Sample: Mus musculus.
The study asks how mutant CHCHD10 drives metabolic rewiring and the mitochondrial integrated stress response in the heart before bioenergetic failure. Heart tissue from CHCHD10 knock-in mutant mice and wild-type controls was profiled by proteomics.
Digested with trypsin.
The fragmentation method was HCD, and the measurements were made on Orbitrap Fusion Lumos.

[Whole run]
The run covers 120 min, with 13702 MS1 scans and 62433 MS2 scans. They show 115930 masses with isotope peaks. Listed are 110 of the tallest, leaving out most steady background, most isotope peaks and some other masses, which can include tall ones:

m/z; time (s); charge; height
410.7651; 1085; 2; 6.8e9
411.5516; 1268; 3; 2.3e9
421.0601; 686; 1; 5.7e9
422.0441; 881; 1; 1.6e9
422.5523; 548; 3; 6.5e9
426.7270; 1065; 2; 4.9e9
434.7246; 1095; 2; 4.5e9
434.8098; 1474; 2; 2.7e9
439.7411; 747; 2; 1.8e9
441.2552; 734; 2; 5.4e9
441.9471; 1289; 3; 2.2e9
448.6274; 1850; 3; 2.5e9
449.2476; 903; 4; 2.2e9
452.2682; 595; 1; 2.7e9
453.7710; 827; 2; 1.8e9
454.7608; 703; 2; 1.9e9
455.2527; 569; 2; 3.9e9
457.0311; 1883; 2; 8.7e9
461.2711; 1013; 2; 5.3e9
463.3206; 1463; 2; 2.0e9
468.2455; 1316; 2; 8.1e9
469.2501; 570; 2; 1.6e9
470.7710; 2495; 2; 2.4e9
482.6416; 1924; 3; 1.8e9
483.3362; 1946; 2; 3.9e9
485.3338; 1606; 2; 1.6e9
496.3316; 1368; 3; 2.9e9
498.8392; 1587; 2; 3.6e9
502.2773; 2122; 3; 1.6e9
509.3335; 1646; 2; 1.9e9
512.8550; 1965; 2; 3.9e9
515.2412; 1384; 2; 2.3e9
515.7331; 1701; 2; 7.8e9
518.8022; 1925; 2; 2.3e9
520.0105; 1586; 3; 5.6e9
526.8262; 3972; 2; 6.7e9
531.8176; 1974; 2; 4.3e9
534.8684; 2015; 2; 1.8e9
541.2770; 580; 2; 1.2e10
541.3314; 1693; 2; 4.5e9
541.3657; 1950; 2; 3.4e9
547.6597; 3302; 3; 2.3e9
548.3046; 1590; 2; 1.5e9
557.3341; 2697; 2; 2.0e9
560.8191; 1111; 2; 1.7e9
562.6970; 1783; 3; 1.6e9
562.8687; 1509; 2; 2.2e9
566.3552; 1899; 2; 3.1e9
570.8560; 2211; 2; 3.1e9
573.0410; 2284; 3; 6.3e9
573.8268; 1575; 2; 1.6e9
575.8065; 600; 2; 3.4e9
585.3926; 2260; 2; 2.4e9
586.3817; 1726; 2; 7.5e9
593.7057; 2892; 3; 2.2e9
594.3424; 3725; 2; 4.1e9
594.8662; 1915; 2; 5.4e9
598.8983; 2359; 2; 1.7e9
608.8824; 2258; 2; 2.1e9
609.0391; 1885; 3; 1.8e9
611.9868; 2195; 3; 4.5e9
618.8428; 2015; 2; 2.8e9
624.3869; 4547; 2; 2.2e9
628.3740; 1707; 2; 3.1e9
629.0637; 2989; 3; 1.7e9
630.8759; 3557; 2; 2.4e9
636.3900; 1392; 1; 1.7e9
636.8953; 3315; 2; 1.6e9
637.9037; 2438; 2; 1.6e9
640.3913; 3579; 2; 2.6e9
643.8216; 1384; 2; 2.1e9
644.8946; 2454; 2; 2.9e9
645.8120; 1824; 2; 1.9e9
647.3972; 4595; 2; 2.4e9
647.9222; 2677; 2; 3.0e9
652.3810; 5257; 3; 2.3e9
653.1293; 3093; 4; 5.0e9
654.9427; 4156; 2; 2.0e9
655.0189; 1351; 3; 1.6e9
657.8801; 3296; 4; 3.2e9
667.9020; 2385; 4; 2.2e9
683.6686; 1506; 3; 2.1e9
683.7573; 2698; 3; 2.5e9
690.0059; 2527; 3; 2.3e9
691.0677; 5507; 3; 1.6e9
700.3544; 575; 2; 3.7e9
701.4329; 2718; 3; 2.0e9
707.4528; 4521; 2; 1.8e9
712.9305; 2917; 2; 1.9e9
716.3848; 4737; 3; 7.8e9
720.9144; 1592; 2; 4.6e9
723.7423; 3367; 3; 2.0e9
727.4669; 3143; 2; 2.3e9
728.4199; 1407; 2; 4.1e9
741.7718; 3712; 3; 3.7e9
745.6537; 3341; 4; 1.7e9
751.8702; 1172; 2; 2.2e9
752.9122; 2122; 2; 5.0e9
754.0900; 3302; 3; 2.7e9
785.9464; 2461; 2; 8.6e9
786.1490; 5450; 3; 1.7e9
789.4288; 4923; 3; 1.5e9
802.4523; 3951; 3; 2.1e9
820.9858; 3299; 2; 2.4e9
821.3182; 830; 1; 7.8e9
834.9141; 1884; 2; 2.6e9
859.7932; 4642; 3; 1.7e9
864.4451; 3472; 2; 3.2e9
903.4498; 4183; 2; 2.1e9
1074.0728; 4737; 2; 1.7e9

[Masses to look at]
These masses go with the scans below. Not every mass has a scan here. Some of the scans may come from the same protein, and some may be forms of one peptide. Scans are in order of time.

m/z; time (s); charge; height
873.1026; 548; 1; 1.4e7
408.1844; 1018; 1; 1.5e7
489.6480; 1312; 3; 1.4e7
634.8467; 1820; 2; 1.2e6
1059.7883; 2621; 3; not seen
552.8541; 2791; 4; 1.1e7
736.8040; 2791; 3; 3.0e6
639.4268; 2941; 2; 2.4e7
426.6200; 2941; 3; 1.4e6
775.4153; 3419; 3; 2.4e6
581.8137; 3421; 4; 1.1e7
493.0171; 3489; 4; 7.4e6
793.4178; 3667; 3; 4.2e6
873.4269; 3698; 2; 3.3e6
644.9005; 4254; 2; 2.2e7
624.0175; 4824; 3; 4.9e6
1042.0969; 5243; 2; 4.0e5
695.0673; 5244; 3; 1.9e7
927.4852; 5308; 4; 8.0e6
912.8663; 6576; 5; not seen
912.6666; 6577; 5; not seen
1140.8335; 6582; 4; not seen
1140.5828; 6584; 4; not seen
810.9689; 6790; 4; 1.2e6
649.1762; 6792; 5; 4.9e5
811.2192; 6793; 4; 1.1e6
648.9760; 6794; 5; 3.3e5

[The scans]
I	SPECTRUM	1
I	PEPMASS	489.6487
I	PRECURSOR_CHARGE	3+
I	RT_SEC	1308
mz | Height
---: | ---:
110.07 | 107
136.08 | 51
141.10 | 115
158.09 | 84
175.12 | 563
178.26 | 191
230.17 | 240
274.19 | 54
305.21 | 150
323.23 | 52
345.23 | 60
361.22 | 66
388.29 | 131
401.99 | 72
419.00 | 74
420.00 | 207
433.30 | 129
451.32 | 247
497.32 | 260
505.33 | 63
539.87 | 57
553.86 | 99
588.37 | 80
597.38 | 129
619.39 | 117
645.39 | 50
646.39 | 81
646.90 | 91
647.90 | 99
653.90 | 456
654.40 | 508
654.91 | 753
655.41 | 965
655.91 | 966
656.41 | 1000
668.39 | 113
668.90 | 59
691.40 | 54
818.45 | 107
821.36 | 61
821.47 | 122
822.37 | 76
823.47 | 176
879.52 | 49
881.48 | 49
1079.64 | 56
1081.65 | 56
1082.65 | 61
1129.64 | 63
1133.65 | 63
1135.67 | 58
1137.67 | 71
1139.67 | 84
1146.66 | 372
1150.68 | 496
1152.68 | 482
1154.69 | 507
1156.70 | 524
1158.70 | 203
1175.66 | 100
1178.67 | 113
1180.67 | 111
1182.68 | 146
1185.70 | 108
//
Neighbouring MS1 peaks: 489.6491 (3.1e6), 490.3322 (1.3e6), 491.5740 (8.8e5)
Shortlist:
* [TMTpro]-QK[TMTpro]QISVR [probable]
From: Glycogen phosphorylase, brain form (Pygb, Q8CI94)
Identified fragments: y1 at 175.12 | y2 at 274.19 | y3 at 361.22 | b3(2+) at 497.32 | b4(2+) at 553.86 | b5(2+) at 597.38 | y1-NH3 at 158.09 | b5-H2O(2+) at 588.37 | intact tag at 305.21

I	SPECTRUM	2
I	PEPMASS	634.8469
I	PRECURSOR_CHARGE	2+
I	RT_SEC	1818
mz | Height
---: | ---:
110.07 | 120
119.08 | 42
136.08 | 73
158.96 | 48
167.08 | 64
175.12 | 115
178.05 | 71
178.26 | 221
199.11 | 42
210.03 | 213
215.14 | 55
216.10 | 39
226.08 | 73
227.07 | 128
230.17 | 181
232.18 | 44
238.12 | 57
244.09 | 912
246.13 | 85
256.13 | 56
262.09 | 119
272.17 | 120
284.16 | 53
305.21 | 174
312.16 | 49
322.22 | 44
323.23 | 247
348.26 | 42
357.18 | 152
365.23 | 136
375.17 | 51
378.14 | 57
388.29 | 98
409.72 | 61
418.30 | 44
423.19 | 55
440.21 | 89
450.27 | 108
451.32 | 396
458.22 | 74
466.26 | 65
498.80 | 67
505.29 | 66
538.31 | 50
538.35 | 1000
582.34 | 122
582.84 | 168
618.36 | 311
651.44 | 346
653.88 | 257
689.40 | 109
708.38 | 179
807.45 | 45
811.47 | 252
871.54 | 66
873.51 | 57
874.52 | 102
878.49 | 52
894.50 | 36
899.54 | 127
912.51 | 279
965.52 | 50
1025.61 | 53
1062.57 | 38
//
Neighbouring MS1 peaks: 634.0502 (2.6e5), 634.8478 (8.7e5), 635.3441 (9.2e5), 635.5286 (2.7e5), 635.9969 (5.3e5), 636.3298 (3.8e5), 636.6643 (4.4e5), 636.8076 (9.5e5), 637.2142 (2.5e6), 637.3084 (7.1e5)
Shortlist:
* DQITC[Carbamidomethyl]ISK[TMTpro] [confident]
From: Prolow-density lipoprotein receptor-related protein 1 (Lrp1, Q91ZX7)
Identified fragments: y1 at 451.32 | y2 at 538.35 | y3 at 651.44 | y4 at 811.47 | y5 at 912.51 | b2 at 244.09 | b3 at 357.18 | b4 at 458.22 | b2-H2O at 226.08 | b2-NH3 at 227.07 | b4-H2O at 440.21 | a2 at 216.10 | internal-IT at 215.14 | internal-TC[Carbamidomethyl] at 262.09 | internal-ITC[Carbamidomethyl] at 375.17 | intact tag at 305.21

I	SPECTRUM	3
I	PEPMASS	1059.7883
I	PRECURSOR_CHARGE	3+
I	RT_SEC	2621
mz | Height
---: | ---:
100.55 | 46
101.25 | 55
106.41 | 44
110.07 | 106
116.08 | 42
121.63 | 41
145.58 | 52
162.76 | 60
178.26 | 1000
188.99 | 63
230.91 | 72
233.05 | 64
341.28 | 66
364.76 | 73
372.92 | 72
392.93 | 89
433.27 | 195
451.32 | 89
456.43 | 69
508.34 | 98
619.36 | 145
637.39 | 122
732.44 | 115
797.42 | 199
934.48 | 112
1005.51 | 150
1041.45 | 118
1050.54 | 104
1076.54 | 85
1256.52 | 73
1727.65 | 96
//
Shortlist:
* [TMTpro]-QWLC[Carbamidomethyl]DGSDDC[Carbamidomethyl]GDGSDEAAHC[Carbamidomethyl]EGK[TMTpro] [probable]
From: Prolow-density lipoprotein receptor-related protein 1 (Lrp1, Q91ZX7)
Identified fragments: y1 at 451.32 | y2 at 508.34 | y3 at 637.39 | y4 at 797.42 | y5 at 934.48 | y6 at 1005.51 | b1 at 433.27 | b2 at 619.36 | b3 at 732.44 | H immonium at 110.07

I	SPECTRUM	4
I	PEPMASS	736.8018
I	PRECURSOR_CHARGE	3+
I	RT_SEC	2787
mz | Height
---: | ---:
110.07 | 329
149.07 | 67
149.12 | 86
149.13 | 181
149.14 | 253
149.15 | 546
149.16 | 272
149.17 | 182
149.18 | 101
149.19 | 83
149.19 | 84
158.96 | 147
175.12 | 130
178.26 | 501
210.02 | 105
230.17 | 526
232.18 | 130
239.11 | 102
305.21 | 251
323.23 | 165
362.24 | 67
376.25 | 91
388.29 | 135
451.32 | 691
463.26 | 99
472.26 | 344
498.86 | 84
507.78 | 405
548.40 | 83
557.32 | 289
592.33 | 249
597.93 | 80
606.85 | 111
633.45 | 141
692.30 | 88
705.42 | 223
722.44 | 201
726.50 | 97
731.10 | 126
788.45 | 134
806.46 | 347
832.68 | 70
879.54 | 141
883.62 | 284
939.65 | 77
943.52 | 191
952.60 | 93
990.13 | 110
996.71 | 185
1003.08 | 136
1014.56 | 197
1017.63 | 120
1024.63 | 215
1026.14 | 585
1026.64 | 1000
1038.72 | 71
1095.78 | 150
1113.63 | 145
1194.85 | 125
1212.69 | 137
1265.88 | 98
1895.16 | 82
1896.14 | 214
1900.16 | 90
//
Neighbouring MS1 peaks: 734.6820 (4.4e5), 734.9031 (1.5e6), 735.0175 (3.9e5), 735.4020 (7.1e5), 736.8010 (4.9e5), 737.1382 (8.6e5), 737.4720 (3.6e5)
Shortlist:
* [TMTpro]-GTEITHAVVIK[TMTpro]K[TMTpro] [confident]
From: Eukaryotic translation initiation factor 3 subunit C (Eif3c, Q8R1B4)
Identified fragments: y1 at 451.32 | y2 at 883.62 | y3 at 996.71 | y3(2+) at 498.86 | y4 at 1095.78 | y4(2+) at 548.40 | y5 at 1194.85 | y5(2+) at 597.93 | y6 at 1265.88 | y6(2+) at 633.45 | b1 at 362.24 | b3 at 592.33 | b4 at 705.42 | b5 at 806.46 | b6 at 943.52 | b6(2+) at 472.26 | b7 at 1014.56 | b7(2+) at 507.78 | b8 at 1113.63 | b8(2+) at 557.32 | b9 at 1212.69 | b9(2+) at 606.85 | b11(2+) at 879.54 | b5-H2O at 788.45 | b6-H2O(2+) at 463.26 | internal-TH at 239.11 | H immonium at 110.07 | intact tag at 305.21

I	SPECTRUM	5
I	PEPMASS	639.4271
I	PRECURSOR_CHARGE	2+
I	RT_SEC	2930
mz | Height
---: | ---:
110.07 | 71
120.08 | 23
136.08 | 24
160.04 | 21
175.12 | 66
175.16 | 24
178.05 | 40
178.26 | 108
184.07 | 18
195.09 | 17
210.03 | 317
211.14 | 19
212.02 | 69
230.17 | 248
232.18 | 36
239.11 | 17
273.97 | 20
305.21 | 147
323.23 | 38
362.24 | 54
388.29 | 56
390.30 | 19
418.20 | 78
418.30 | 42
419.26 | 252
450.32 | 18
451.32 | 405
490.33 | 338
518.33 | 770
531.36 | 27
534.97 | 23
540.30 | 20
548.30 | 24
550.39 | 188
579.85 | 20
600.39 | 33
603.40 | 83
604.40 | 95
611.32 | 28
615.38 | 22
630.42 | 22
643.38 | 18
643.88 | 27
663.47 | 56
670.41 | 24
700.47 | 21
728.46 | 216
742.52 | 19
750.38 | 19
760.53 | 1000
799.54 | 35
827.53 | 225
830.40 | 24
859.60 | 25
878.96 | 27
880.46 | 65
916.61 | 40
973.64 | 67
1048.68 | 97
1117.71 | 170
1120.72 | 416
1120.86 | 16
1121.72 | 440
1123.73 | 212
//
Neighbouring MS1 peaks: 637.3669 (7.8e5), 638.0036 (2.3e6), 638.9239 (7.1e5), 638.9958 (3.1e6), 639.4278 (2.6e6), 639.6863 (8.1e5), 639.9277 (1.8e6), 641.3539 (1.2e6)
Shortlist:
* [TMTpro]-GGVPLVK[TMTpro] [confident]
From: Eukaryotic translation initiation factor 3 subunit C (Eif3c, Q8R1B4)
Identified fragments: y1 at 451.32 | y2 at 550.39 | y3 at 663.47 | y4 at 760.53 | y5 at 859.60 | y6 at 916.61 | b1 at 362.24 | b2 at 419.26 | b3 at 518.33 | b4 at 615.38 | b5 at 728.46 | b6 at 827.53 | y4-H2O at 742.52 | a3 at 490.33 | a5 at 700.47 | a6 at 799.54 | parent-H2O(2+) at 630.42 | internal-PL at 211.14 | intact tag at 305.21

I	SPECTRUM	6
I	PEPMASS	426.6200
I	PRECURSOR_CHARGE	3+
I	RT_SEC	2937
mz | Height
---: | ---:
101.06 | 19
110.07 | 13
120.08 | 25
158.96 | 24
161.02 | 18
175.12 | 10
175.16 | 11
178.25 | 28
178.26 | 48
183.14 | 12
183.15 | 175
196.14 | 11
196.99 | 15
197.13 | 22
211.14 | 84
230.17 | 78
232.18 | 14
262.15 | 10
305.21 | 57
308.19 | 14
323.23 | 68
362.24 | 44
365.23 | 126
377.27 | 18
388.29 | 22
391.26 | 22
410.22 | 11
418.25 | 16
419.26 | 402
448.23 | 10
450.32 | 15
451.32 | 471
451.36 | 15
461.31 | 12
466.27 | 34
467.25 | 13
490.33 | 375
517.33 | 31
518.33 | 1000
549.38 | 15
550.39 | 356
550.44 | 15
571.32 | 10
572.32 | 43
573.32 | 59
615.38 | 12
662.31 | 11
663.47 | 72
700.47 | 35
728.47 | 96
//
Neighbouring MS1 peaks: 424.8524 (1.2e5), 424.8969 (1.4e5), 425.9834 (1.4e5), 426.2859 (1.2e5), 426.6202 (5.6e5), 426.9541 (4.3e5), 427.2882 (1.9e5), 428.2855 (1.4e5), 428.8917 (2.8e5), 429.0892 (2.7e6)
The same neutral mass as scan 5, at another charge and at about the same time. The peaks in common include scan 5's b1, b2, b3, b4, b5, y1, y2 and y3.
Shortlist:
* [TMTpro]-GGVPLVK[TMTpro] [confident]
From: Eukaryotic translation initiation factor 3 subunit C (Eif3c, Q8R1B4)
Identified fragments: y1 at 451.32 | y2 at 550.39 | y3 at 663.47 | b1 at 362.24 | b2 at 419.26 | b3 at 518.33 | b4 at 615.38 | b5 at 728.47 | a2 at 391.26 | a3 at 490.33 | a5 at 700.47 | internal-PL-CO at 183.15 | internal-VP at 197.13 | internal-PL at 211.14 | intact tag at 305.21

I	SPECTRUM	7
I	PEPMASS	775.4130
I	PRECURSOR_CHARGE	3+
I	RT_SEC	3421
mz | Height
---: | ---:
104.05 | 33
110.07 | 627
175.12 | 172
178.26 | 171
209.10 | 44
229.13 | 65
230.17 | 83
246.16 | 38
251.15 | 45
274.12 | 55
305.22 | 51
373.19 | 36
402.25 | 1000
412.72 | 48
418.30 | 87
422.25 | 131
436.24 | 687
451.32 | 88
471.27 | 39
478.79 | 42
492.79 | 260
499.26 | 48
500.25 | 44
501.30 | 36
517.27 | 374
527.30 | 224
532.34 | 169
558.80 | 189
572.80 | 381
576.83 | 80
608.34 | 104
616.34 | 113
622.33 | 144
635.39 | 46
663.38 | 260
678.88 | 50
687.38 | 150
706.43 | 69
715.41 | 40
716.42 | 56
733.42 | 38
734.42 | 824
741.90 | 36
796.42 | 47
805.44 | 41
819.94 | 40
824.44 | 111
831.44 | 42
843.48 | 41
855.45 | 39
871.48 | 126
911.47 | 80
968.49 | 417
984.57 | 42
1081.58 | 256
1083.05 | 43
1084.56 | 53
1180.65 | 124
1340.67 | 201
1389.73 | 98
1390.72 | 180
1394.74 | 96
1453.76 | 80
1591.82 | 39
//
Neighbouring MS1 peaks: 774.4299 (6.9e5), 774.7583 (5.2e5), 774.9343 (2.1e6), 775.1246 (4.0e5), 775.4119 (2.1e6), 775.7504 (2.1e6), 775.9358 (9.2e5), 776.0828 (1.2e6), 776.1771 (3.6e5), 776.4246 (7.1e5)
Shortlist:
* [TMTpro]-INMAHLC[Carbamidomethyl]VIGSHAVN[Deamidated]GVAR [confident]
From: Glycogen phosphorylase, brain form (Pygb, Q8CI94)
Identified fragments: y1 at 175.12 | y2 at 246.16 | y4 at 402.25 | y5 at 517.27 | y6 at 616.34 | y7 at 687.38 | y8 at 824.44 | y8(2+) at 412.72 | y9 at 911.47 | y10 at 968.49 | y11 at 1081.58 | y12 at 1180.65 | y13 at 1340.67 | y14 at 1453.76 | y16(2+) at 831.44 | b1 at 418.30 | b2 at 532.34 | b3 at 663.38 | b4 at 734.42 | b5 at 871.48 | b5(2+) at 436.24 | b6 at 984.57 | b6(2+) at 492.79 | b7(2+) at 572.80 | b8(2+) at 622.33 | b9(2+) at 678.88 | y2-NH3 at 229.13 | y5-NH3 at 500.25 | b4-H2O at 716.42 | b11-H2O(2+) at 741.90 | a3 at 635.39 | a4 at 706.43 | a5 at 843.48 | internal-AH at 209.10 | internal-HL at 251.15 | internal-LC[Carbamidomethyl] at 274.12 | internal-LC[Carbamidomethyl]V at 373.19 | M immonium at 104.05 | H immonium at 110.07 | intact tag at 305.22

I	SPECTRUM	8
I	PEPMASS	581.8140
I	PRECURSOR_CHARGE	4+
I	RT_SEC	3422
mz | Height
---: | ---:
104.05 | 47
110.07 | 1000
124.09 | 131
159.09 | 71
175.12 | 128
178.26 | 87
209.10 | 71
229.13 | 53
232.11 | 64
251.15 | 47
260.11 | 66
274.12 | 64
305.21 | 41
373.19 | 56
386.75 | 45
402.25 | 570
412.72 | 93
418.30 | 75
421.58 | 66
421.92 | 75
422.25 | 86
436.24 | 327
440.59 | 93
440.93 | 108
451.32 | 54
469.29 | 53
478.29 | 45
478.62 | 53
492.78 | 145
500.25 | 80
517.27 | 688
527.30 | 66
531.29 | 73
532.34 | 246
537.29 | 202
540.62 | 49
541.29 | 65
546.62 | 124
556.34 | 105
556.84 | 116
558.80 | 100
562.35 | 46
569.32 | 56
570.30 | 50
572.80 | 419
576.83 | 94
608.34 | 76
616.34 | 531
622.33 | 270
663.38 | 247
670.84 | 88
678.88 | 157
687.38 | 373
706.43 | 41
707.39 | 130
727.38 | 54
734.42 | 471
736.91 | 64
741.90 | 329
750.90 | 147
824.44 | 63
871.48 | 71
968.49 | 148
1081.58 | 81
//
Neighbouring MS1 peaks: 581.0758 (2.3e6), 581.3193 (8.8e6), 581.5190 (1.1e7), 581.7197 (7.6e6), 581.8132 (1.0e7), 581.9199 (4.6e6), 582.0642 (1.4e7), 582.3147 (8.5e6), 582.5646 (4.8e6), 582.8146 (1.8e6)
Same neutral mass as scan 7, at another charge and at about the same time. Recurring here: that scan's y4, y5, y6, y7, y8, y8(2+), y10 and y11.
Shortlist:
* [TMTpro]-INMAHLC[Carbamidomethyl]VIGSHAVN[Deamidated]GVAR [confident]
From: Glycogen phosphorylase, brain form (Pygb, Q8CI94)
Identified fragments: y1 at 175.12 | y4 at 402.25 | y5 at 517.27 | y6 at 616.34 | y7 at 687.38 | y8 at 824.44 | y8(2+) at 412.72 | y10 at 968.49 | y11 at 1081.58 | y11(2+) at 541.29 | y13(2+) at 670.84 | y14(2+) at 727.38 | b1 at 418.30 | b2 at 532.34 | b3 at 663.38 | b4 at 734.42 | b5 at 871.48 | b5(2+) at 436.24 | b6(2+) at 492.78 | b7(2+) at 572.80 | b8(2+) at 622.33 | b9(2+) at 678.88 | b10(2+) at 707.39 | b11(2+) at 750.90 | b12(3+) at 546.62 | b13(3+) at 570.30 | y2-NH3 at 229.13 | y5-NH3 at 500.25 | b11-H2O(2+) at 741.90 | a4 at 706.43 | internal-AH at 209.10 | internal-C[Carbamidomethyl]V-CO at 232.11 | internal-HL at 251.15 | internal-C[Carbamidomethyl]V at 260.11 | internal-LC[Carbamidomethyl] at 274.12 | internal-LC[Carbamidomethyl]V at 373.19 | M immonium at 104.05 | H immonium at 110.07 | intact tag at 305.21

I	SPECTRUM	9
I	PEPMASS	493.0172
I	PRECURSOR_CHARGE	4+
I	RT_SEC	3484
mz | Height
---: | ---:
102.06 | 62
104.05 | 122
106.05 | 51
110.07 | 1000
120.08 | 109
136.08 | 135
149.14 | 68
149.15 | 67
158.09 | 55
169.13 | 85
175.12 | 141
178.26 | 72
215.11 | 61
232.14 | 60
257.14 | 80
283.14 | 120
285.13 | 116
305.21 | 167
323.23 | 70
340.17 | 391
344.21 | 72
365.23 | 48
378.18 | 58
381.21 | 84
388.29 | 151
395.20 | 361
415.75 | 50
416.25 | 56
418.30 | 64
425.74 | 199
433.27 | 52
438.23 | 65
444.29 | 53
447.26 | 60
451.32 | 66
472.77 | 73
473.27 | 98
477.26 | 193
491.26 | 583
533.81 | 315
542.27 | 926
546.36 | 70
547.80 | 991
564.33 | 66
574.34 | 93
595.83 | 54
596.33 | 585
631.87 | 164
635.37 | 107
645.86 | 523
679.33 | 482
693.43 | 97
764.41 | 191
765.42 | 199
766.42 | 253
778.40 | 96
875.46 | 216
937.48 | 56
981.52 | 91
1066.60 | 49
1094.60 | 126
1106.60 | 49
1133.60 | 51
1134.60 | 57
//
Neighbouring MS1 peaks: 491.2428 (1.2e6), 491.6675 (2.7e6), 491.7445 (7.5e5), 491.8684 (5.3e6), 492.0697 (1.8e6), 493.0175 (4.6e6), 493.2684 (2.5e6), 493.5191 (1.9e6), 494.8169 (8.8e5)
Shortlist:
* [TMTpro]-RPEYMLPVHFYGR [confident]
From: Glycogen phosphorylase, brain form (Pygb, Q8CI94)
Identified fragments: y1 at 175.12 | y2 at 232.14 | y3 at 395.20 | y4 at 542.27 | y5 at 679.33 | y5(2+) at 340.17 | y6 at 778.40 | y7 at 875.46 | y7(2+) at 438.23 | b3(2+) at 344.21 | b4(2+) at 425.74 | b5 at 981.52 | b5(2+) at 491.26 | b6 at 1094.60 | b6(2+) at 547.80 | b7(2+) at 596.33 | b8(2+) at 645.86 | y1-NH3 at 158.09 | y2-NH3 at 215.11 | y3-NH3 at 378.18 | a6 at 1066.60 | internal-HF-CO at 257.14 | internal-HF at 285.13 | E immonium at 102.06 | M immonium at 104.05 | H immonium at 110.07 | F immonium at 120.08 | Y immonium at 136.08 | intact tag at 305.21

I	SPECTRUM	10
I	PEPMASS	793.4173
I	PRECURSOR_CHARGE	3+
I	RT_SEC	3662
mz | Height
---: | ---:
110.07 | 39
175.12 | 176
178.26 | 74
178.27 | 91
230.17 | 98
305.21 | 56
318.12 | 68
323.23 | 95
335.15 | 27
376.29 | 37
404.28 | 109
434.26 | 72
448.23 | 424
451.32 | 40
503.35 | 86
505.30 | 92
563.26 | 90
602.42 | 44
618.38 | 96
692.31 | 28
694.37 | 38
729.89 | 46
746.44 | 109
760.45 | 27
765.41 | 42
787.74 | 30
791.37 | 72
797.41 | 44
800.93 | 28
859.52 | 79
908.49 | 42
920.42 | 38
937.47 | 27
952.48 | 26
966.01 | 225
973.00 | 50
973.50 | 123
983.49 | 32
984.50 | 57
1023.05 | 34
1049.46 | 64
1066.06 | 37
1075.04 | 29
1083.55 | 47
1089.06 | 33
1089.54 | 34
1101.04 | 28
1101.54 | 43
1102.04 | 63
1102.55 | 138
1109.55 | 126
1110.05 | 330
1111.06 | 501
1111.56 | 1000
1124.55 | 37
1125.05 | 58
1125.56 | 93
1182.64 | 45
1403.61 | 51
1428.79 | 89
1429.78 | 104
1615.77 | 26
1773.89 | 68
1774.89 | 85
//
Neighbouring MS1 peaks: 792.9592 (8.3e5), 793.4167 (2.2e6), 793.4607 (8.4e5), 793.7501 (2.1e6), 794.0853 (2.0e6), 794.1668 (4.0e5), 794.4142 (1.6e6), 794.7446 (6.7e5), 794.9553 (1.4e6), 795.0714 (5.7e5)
Shortlist:
* [TMTpro]-EAIQLVNTREEVEDLC[Carbamidomethyl]R [confident]
From: Delta-1-pyrroline-5-carboxylate synthase (Aldh18a1, Q9Z110)
Identified fragments: y1 at 175.12 | y2 at 335.15 | y3 at 448.23 | y4 at 563.26 | y5 at 692.31 | y6 at 791.37 | y7 at 920.42 | y8 at 1049.46 | y15(2+) at 937.47 | y16(2+) at 973.00 | b1 at 434.26 | b2 at 505.30 | b3 at 618.38 | b4 at 746.44 | b5 at 859.52 | b13(2+) at 908.49 | b14(2+) at 966.01 | y2-NH3 at 318.12 | y13-NH3 at 1615.77 | parent-NH3(3+) at 787.74 | intact tag at 305.21

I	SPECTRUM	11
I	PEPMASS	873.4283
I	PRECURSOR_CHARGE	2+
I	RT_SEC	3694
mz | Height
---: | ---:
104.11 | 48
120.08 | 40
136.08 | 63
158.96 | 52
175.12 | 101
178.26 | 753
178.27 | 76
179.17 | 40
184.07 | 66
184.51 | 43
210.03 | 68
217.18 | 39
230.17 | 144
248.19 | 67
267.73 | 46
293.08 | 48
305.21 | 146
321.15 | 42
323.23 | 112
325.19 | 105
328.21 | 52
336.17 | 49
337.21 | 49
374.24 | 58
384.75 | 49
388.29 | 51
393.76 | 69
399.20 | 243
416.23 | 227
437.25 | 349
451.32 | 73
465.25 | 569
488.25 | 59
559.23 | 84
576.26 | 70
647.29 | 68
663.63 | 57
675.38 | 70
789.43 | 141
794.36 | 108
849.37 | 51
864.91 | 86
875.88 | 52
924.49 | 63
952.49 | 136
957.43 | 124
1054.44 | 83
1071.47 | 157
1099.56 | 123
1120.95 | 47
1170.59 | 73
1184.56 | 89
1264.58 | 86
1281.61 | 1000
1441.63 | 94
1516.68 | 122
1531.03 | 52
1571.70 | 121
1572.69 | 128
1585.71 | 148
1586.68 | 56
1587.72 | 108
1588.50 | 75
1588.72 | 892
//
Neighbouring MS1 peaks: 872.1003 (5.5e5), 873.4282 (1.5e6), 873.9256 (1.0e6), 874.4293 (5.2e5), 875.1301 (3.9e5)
Shortlist:
* [TMTpro]-C[Carbamidomethyl]PLNYFAC[Carbamidomethyl]PSGR [confident]
From: Prolow-density lipoprotein receptor-related protein 1 (Lrp1, Q91ZX7)
Identified fragments: y1 at 175.12 | y4 at 416.23 | y5 at 576.26 | y6 at 647.29 | y7 at 794.36 | y8 at 957.43 | y9 at 1071.47 | y10 at 1184.56 | y11 at 1281.61 | b1 at 465.25 | b3 at 675.38 | b4 at 789.43 | b5 at 952.49 | b6 at 1099.56 | b7 at 1170.59 | y4-NH3 at 399.20 | y5-NH3 at 559.23 | y9-NH3 at 1054.44 | y11-NH3 at 1264.58 | a1 at 437.25 | a5 at 924.49 | parent-NH3(2+) at 864.91 | internal-PLN at 325.19 | internal-PLNY at 488.25 | F immonium at 120.08 | Y immonium at 136.08 | intact tag at 305.21

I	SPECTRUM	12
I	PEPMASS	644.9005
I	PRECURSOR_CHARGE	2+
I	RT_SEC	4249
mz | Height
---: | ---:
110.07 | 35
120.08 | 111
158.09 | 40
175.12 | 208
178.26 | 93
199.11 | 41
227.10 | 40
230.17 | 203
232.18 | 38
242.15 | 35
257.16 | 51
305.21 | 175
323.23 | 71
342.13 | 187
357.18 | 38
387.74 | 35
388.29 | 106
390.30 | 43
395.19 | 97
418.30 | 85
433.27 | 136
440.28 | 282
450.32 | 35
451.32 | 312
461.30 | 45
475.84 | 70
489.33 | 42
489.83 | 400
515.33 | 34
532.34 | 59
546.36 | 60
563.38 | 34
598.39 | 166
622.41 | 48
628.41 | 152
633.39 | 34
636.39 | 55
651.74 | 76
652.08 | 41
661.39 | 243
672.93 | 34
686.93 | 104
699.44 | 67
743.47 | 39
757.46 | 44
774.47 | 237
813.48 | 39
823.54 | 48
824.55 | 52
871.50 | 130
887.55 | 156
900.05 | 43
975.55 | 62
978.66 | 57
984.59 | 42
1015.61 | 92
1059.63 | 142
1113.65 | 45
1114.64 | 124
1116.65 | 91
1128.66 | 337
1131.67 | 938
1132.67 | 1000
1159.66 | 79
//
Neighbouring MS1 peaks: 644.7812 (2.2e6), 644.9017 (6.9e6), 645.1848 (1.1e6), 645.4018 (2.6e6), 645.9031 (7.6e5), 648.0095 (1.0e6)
Shortlist:
* [TMTpro]-LNEILQVR [confident]
From: Eukaryotic translation initiation factor 3 subunit C (Eif3c, Q8R1B4)
Identified fragments: y1 at 175.12 | y4 at 515.33 | y5 at 628.41 | y6 at 757.46 | y7 at 871.50 | b1 at 418.30 | b2 at 532.34 | b3 at 661.39 | b4 at 774.47 | b5 at 887.55 | b6 at 1015.61 | y1-NH3 at 158.09 | y2-NH3 at 257.16 | a1 at 390.30 | a3 at 633.39 | parent-NH3(2+) at 636.39 | internal-NEI at 357.18 | intact tag at 305.21

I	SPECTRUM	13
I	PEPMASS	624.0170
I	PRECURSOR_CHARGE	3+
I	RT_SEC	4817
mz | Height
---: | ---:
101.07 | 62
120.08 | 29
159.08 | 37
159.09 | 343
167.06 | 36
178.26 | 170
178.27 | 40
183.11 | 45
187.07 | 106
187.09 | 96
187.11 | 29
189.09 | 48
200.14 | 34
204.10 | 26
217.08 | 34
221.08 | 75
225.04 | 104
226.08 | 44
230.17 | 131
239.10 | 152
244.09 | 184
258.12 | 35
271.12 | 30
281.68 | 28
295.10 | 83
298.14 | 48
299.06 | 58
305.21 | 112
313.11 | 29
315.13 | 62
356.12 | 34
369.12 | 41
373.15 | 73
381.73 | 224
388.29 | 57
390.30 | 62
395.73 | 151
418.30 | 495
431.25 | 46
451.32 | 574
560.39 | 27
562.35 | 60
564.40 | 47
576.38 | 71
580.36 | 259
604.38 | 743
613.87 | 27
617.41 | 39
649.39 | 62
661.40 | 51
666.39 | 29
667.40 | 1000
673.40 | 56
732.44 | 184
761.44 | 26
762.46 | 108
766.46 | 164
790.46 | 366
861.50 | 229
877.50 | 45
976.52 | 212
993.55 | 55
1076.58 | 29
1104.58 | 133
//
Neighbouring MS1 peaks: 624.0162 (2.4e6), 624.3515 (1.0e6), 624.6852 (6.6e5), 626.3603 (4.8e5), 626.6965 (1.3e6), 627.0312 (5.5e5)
Shortlist:
* [TMTpro]-LWWADQVSEK[TMTpro] [confident]
From: Prolow-density lipoprotein receptor-related protein 1 (Lrp1, Q91ZX7)
Identified fragments: y1 at 451.32 | y2 at 580.36 | y3 at 667.40 | y4 at 766.46 | b1 at 418.30 | b2 at 604.38 | b3 at 790.46 | b4 at 861.50 | b5 at 976.52 | b6 at 1104.58 | y2-H2O at 562.35 | y2-H2O(2+) at 281.68 | y3-H2O at 649.39 | y5-NH3 at 877.50 | a1 at 390.30 | a2 at 576.38 | a3 at 762.46 | a6 at 1076.58 | internal-AD-CO at 159.08 | internal-AD at 187.07 | internal-VS at 187.11 | internal-SE-CO at 189.09 | internal-SE at 217.08 | internal-DQ at 244.09 | internal-WA at 258.12 | internal-ADQ at 315.13 | Q immonium at 101.07 | W immonium at 159.09 | intact tag at 305.21

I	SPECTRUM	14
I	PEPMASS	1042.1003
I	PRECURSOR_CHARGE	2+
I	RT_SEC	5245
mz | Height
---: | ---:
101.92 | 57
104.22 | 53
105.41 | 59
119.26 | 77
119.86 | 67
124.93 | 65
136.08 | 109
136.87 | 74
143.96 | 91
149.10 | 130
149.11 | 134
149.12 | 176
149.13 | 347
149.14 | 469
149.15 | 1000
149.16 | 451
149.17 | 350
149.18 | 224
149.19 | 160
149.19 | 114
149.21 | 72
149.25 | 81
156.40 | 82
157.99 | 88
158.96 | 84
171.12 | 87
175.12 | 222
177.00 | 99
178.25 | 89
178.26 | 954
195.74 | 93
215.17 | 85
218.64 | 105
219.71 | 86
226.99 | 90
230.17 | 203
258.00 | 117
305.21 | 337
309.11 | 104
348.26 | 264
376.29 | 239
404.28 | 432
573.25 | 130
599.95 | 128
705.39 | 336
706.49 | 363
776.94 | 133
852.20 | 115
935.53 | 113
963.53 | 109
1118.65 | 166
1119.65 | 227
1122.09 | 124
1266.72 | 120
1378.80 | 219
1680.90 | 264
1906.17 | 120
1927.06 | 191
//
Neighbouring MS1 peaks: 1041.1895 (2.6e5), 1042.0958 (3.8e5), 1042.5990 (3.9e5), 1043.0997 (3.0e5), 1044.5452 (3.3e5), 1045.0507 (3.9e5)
Shortlist:
* [TMTpro]-VWDLFPEADK[TMTpro]VR [probable]
From: Eukaryotic translation initiation factor 3 subunit C (Eif3c, Q8R1B4)
Identified fragments: y1 at 175.12 | y3 at 706.49 | y7 at 1118.65 | y9 at 1378.80 | b1 at 404.28 | b3 at 705.39 | a1 at 376.29 | intact tag at 305.21 | y7 isotope at 1119.65

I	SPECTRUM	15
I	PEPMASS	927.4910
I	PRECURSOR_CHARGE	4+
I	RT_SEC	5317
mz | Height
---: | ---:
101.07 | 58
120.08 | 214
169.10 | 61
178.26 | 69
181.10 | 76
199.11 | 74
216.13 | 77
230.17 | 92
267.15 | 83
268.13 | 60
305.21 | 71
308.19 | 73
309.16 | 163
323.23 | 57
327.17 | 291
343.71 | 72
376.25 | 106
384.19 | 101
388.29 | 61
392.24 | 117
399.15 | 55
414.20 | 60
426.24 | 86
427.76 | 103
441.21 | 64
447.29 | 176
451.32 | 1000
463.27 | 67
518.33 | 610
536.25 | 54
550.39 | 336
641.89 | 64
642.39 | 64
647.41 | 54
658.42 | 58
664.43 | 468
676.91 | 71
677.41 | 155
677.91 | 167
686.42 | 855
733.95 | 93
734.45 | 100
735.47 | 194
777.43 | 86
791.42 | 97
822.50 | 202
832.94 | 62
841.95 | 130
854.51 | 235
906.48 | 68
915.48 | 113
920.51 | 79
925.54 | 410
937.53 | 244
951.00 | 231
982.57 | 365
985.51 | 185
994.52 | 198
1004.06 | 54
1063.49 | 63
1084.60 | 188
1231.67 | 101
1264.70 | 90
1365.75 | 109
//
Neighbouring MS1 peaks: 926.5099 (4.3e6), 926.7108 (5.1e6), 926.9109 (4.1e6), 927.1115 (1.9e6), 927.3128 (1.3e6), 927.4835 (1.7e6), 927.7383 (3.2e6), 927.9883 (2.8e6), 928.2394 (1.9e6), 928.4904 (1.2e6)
Shortlist: no confident match

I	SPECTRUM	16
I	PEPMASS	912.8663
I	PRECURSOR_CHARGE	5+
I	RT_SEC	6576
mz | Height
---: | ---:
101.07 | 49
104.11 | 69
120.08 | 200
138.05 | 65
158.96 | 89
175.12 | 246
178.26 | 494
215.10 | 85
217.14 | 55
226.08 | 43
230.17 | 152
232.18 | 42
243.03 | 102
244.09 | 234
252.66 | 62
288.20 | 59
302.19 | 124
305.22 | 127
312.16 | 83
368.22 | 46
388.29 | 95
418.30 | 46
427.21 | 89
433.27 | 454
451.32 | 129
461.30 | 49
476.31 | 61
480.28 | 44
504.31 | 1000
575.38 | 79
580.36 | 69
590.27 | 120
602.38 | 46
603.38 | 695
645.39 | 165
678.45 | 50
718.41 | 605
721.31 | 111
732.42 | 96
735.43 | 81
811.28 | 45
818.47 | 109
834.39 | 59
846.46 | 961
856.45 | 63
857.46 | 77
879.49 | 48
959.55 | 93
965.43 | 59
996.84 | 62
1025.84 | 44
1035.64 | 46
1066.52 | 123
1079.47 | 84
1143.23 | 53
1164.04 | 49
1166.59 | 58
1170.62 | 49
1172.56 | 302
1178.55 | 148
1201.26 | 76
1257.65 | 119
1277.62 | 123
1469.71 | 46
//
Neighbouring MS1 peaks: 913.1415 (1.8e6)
Shortlist:
* [TMTpro]-QAVDQISSGFFSPK[TMTpro]DPDC[Carbamidomethyl]FK[TMTpro]DVVNMLMYHDR as its M+1 isotope [confident]
From: Glycogen phosphorylase, brain form (Pygb, Q8CI94)
Identified fragments: y1 at 175.12 | y3 at 427.21 | y4 at 590.27 | y5 at 721.31 | y6 at 834.39 | y7 at 965.43 | y8 at 1079.47 | y9 at 1178.55 | y10 at 1277.62 | y14(2+) at 1066.52 | y16(2+) at 1172.56 | y19(3+) at 996.84 | y20(3+) at 1025.84 | b1 at 433.27 | b2 at 504.31 | b3 at 603.38 | b4 at 718.41 | b5 at 846.46 | b6 at 959.55 | y16-NH3(2+) at 1164.04 | a2 at 476.31 | a3 at 575.38 | a5 at 818.47 | internal-VD at 215.10 | internal-DQ at 244.09 | internal-PK[TMTpro]D at 645.39 | internal-SPK[TMTpro]D at 732.42 | internal-PK[TMTpro]DPD at 857.46 | Q immonium at 101.07 | F immonium at 120.08 | intact tag at 305.22

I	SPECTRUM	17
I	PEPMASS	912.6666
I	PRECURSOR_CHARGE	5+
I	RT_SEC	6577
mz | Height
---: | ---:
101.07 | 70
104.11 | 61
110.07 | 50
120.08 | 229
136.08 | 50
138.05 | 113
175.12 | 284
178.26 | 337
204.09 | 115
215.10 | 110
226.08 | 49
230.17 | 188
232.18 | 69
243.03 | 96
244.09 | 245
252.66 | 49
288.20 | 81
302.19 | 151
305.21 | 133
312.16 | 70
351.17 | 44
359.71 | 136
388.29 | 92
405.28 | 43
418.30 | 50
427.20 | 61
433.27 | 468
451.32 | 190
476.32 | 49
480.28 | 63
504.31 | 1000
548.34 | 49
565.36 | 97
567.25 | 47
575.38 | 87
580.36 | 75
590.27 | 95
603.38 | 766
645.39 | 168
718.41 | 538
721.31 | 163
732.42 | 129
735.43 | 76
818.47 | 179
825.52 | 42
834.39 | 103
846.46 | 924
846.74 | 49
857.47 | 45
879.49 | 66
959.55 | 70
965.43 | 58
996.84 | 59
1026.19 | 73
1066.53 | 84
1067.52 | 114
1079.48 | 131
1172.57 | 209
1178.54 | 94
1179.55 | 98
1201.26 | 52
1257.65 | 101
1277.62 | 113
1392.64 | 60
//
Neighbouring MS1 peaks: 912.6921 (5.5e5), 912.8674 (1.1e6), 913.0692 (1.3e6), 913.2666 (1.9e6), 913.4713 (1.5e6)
Shortlist:
* [TMTpro]-QAVDQISSGFFSPK[TMTpro]DPDC[Carbamidomethyl]FK[TMTpro]DVVNMLMYHDR [confident]
From: Glycogen phosphorylase, brain form (Pygb, Q8CI94)
Identified fragments: y1 at 175.12 | y3 at 427.20 | y4 at 590.27 | y5 at 721.31 | y6 at 834.39 | y7 at 965.43 | y8 at 1079.48 | y9 at 1178.54 | y10 at 1277.62 | y11 at 1392.64 | y14(2+) at 1066.53 | y16(2+) at 1172.57 | y19(3+) at 996.84 | b1 at 433.27 | b2 at 504.31 | b3 at 603.38 | b4 at 718.41 | b5 at 846.46 | b6 at 959.55 | a1 at 405.28 | a2 at 476.32 | a3 at 575.38 | a5 at 818.47 | internal-VD at 215.10 | internal-DQ at 244.09 | internal-K[TMTpro]D at 548.34 | internal-PK[TMTpro]D at 645.39 | internal-SPK[TMTpro]D at 732.42 | internal-PK[TMTpro]DPD at 857.47 | internal-PDC[Carbamidomethyl]FK[TMTpro]D at 1067.52 | Q immonium at 101.07 | H immonium at 110.07 | F immonium at 120.08 | Y immonium at 136.08 | intact tag at 305.21 | y9 isotope at 1179.55

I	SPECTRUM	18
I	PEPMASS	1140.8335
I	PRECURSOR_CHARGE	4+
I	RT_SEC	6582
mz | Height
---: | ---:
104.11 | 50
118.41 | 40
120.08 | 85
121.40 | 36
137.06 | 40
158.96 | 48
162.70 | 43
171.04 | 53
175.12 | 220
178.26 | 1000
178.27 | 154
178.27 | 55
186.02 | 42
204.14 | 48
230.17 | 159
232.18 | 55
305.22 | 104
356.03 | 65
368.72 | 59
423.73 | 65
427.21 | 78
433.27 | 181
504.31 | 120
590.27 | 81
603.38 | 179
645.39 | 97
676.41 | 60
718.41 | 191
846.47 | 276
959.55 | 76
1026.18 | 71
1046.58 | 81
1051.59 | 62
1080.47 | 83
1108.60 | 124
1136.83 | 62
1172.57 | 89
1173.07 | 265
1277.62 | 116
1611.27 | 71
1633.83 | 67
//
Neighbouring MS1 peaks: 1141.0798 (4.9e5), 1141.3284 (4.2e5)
Shortlist:
* [TMTpro]-QAVDQISSGFFSPK[TMTpro]DPDC[Carbamidomethyl]FK[TMTpro]DVVNMLMYHDR as its M+1 isotope [probable]
From: Glycogen phosphorylase, brain form (Pygb, Q8CI94)
Identified fragments: y1 at 175.12 | y3 at 427.21 | y4 at 590.27 | y10 at 1277.62 | y16(2+) at 1172.57 | b1 at 433.27 | b2 at 504.31 | b3 at 603.38 | b4 at 718.41 | b5 at 846.47 | b6 at 959.55 | b7 at 1046.58 | b15(2+) at 1108.60 | internal-PK[TMTpro]D at 645.39 | F immonium at 120.08 | intact tag at 305.22 | y16(2+) isotope at 1173.07

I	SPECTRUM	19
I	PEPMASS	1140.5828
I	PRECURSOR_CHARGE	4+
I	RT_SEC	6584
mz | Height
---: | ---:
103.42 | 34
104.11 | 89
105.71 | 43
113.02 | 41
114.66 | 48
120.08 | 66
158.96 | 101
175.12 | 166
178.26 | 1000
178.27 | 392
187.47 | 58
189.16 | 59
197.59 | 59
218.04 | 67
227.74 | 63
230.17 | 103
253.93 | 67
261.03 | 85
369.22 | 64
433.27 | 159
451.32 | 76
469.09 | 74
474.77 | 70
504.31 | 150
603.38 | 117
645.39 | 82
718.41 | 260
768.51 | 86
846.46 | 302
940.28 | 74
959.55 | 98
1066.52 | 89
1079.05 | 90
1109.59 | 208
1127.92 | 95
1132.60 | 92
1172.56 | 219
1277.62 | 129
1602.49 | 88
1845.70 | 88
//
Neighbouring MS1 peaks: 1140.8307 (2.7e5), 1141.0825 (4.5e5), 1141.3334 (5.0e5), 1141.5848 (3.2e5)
The same neutral mass as scan 17, in a different charge state and at about the same time. Shared peaks include that scan's b3, b4, b5, b6, y1, y10, y14(2+) and y16(2+).
Shortlist:
* [TMTpro]-QAVDQISSGFFSPK[TMTpro]DPDC[Carbamidomethyl]FK[TMTpro]DVVNMLMYHDR [probable]
From: Glycogen phosphorylase, brain form (Pygb, Q8CI94)
Identified fragments: y1 at 175.12 | y10 at 1277.62 | y14(2+) at 1066.52 | y16(2+) at 1172.56 | b1 at 433.27 | b2 at 504.31 | b3 at 603.38 | b4 at 718.41 | b5 at 846.46 | b6 at 959.55 | b22(3+) at 1127.92 | internal-PK[TMTpro]D at 645.39 | F immonium at 120.08

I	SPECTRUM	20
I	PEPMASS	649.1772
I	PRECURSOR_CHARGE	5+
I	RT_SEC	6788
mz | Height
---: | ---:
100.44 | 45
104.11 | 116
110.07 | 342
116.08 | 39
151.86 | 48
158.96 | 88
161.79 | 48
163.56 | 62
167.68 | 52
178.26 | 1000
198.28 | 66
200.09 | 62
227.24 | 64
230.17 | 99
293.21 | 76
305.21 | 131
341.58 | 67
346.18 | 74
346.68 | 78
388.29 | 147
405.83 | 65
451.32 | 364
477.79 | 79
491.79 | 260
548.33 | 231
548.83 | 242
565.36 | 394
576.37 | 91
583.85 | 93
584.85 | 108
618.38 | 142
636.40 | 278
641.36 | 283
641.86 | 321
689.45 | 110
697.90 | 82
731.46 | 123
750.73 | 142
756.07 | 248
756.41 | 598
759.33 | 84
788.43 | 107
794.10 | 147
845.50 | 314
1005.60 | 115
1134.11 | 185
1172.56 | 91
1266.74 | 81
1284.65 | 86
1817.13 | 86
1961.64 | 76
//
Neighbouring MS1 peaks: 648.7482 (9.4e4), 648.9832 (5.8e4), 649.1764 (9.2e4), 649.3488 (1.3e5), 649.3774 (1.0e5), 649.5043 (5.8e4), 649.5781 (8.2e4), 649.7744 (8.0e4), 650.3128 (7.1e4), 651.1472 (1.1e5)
Shortlist:
* [TMTpro]-AEIINHLADLLTDQREEILLANK[TMTpro] as its M+1 isotope [confident]
From: Delta-1-pyrroline-5-carboxylate synthase (Aldh18a1, Q9Z110)
Identified fragments: y1 at 451.32 | y2 at 565.36 | y3 at 636.40 | b3 at 618.38 | b4 at 731.46 | b5 at 845.50 | b6(2+) at 491.79 | b7(2+) at 548.33 | b8(2+) at 583.85 | b9(2+) at 641.36 | b10(2+) at 697.90 | b17(3+) at 756.07 | H immonium at 110.07 | intact tag at 305.21 | b7(2+) isotope at 548.83 | b9(2+) isotope at 641.86 | b17(3+) isotope at 756.41

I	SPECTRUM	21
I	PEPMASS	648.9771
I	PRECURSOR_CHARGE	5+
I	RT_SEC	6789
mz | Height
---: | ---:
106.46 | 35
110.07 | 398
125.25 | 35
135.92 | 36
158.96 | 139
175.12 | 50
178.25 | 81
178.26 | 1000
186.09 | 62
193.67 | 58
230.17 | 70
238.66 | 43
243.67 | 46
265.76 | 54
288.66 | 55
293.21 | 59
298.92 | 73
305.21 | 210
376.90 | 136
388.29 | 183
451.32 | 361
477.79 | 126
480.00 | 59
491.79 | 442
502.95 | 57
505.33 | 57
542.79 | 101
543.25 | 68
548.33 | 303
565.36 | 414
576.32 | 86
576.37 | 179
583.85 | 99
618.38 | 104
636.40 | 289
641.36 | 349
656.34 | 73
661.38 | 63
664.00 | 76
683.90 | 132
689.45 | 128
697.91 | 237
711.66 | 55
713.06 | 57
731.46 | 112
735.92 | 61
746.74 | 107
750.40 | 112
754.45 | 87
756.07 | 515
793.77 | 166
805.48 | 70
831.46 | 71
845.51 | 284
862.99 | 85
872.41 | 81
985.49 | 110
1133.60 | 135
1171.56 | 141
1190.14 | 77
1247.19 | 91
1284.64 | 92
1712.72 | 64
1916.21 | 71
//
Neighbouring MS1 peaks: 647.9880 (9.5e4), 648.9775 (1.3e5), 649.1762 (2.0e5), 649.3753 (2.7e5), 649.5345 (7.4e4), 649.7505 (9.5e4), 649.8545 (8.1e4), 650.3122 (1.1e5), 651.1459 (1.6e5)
Shortlist:
* [TMTpro]-AEIINHLADLLTDQREEILLANK[TMTpro] [confident]
From: Delta-1-pyrroline-5-carboxylate synthase (Aldh18a1, Q9Z110)
Identified fragments: y1 at 451.32 | y2 at 565.36 | y3 at 636.40 | b3 at 618.38 | b4 at 731.46 | b5 at 845.51 | b6(2+) at 491.79 | b7(2+) at 548.33 | b8(2+) at 583.85 | b9(2+) at 641.36 | b10(2+) at 697.91 | b11(2+) at 754.45 | b16(3+) at 713.06 | b17(2+) at 1133.60 | b17(3+) at 756.07 | b18(2+) at 1190.14 | b18(3+) at 793.77 | b19(3+) at 831.46 | y19-NH3(2+) at 1247.19 | internal-AN at 186.09 | internal-QREE at 543.25 | H immonium at 110.07 | intact tag at 305.21

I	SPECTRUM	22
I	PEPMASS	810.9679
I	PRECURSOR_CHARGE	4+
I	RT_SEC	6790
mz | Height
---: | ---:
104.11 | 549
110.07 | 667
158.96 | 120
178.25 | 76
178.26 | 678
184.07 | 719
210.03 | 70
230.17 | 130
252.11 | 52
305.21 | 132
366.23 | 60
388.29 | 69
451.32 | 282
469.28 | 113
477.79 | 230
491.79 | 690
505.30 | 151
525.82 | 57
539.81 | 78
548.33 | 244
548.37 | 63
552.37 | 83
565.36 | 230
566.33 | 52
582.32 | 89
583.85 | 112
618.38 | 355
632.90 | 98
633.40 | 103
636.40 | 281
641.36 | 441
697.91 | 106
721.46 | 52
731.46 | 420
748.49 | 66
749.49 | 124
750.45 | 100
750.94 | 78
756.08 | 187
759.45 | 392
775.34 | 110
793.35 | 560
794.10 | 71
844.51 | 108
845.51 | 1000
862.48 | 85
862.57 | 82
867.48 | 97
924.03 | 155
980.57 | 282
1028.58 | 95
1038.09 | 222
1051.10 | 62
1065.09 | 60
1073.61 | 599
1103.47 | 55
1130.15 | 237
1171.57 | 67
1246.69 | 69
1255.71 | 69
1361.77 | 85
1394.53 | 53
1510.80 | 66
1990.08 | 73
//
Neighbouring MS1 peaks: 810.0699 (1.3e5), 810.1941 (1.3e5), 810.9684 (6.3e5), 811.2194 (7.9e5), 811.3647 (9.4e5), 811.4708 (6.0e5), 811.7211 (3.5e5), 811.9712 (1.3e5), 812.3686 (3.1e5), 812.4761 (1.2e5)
The same neutral mass as scan 21, at another charge and at about the same time. Recurring here: scan 21's b7(2+), b8(2+), b9(2+), b10(2+), b17(3+), y1, y2 and y3.
Shortlist:
* [TMTpro]-AEIINHLADLLTDQREEILLANK[TMTpro] [confident]
From: Delta-1-pyrroline-5-carboxylate synthase (Aldh18a1, Q9Z110)
Identified fragments: y1 at 451.32 | y2 at 565.36 | y3 at 636.40 | y4 at 749.49 | y5 at 862.57 | y10(2+) at 759.45 | y12(2+) at 867.48 | y13(2+) at 924.03 | y14(2+) at 980.57 | y15(2+) at 1038.09 | y16(2+) at 1073.61 | y17(2+) at 1130.15 | y19(2+) at 1255.71 | b2 at 505.30 | b3 at 618.38 | b4 at 731.46 | b5 at 845.51 | b6(2+) at 491.79 | b7(2+) at 548.33 | b8(2+) at 583.85 | b9(2+) at 641.36 | b10(2+) at 697.91 | b13(2+) at 862.48 | b17(3+) at 756.08 | b19(2+) at 1246.69 | y10-H2O(2+) at 750.45 | y10-NH3(2+) at 750.94 | y16-NH3(2+) at 1065.09 | b7-NH3(2+) at 539.81 | internal-NH at 252.11 | H immonium at 110.07 | intact tag at 305.21

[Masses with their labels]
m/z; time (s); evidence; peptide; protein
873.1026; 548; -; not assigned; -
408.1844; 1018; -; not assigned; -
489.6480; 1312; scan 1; [TMTpro]-QK[TMTpro]QISVR; Pygb
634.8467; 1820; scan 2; DQITC[Carbamidomethyl]ISK[TMTpro]; Lrp1
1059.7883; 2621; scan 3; [TMTpro]-QWLC[Carbamidomethyl]DGSDDC[Carbamidomethyl]GDGSDEAAHC[Carbamidomethyl]EGK[TMTpro]; Lrp1
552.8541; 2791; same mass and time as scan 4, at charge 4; [TMTpro]-GTEITHAVVIK[TMTpro]K[TMTpro]; Eif3c
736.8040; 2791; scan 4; [TMTpro]-GTEITHAVVIK[TMTpro]K[TMTpro]; Eif3c
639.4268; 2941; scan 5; [TMTpro]-GGVPLVK[TMTpro]; Eif3c
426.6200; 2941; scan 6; [TMTpro]-GGVPLVK[TMTpro]; Eif3c
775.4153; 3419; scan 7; [TMTpro]-INMAHLC[Carbamidomethyl]VIGSHAVN[Deamidated]GVAR; Pygb
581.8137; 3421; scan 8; [TMTpro]-INMAHLC[Carbamidomethyl]VIGSHAVN[Deamidated]GVAR; Pygb
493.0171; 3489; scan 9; [TMTpro]-RPEYMLPVHFYGR; Pygb
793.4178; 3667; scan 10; [TMTpro]-EAIQLVNTREEVEDLC[Carbamidomethyl]R; Aldh18a1
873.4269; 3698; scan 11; [TMTpro]-C[Carbamidomethyl]PLNYFAC[Carbamidomethyl]PSGR; Lrp1
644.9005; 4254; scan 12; [TMTpro]-LNEILQVR; Eif3c
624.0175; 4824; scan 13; [TMTpro]-LWWADQVSEK[TMTpro]; Lrp1
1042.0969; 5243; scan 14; [TMTpro]-VWDLFPEADK[TMTpro]VR; Eif3c
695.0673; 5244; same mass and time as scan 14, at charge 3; [TMTpro]-VWDLFPEADK[TMTpro]VR; Eif3c
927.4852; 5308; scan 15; not assigned; -
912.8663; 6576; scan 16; [TMTpro]-QAVDQISSGFFSPK[TMTpro]DPDC[Carbamidomethyl]FK[TMTpro]DVVNMLMYHDR as its M+1 isotope; Pygb
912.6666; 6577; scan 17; [TMTpro]-QAVDQISSGFFSPK[TMTpro]DPDC[Carbamidomethyl]FK[TMTpro]DVVNMLMYHDR; Pygb
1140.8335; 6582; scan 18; [TMTpro]-QAVDQISSGFFSPK[TMTpro]DPDC[Carbamidomethyl]FK[TMTpro]DVVNMLMYHDR as its M+1 isotope; Pygb
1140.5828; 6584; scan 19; [TMTpro]-QAVDQISSGFFSPK[TMTpro]DPDC[Carbamidomethyl]FK[TMTpro]DVVNMLMYHDR; Pygb
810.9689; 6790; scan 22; [TMTpro]-AEIINHLADLLTDQREEILLANK[TMTpro]; Aldh18a1
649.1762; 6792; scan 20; [TMTpro]-AEIINHLADLLTDQREEILLANK[TMTpro] as its M+1 isotope; Aldh18a1
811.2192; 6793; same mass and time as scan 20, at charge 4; [TMTpro]-AEIINHLADLLTDQREEILLANK[TMTpro] as its M+1 isotope; Aldh18a1
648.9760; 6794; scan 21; [TMTpro]-AEIINHLADLLTDQREEILLANK[TMTpro]; Aldh18a1

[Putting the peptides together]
- Scans 1, 7, 8, 9, 16, 17, 18 and 19: 4 peptides of Glycogen phosphorylase, brain form (Pygb, Q8CI94). These scans cover residues 11-17, 194-206, 440-458 and 741-771 of its 843 residues.
- Scans 2, 3, 11 and 13: 4 peptides of Prolow-density lipoprotein receptor-related protein 1 (Lrp1, Q91ZX7). These scans cover residues 37-44, 1800-1809, 2697-2708 and 2751-2773 of its 4545 residues.
- Scans 4, 5, 6, 12 and 14: 4 peptides of Eukaryotic translation initiation factor 3 subunit C (Eif3c, Q8R1B4). These scans cover residues 304-310, 319-338 and 763-774 of its 911 residues.
- Scans 10, 20, 21 and 22: 2 peptides of Delta-1-pyrroline-5-carboxylate synthase (Aldh18a1, Q9Z110). These scans cover residues 386-408 and 531-547 of its 795 residues.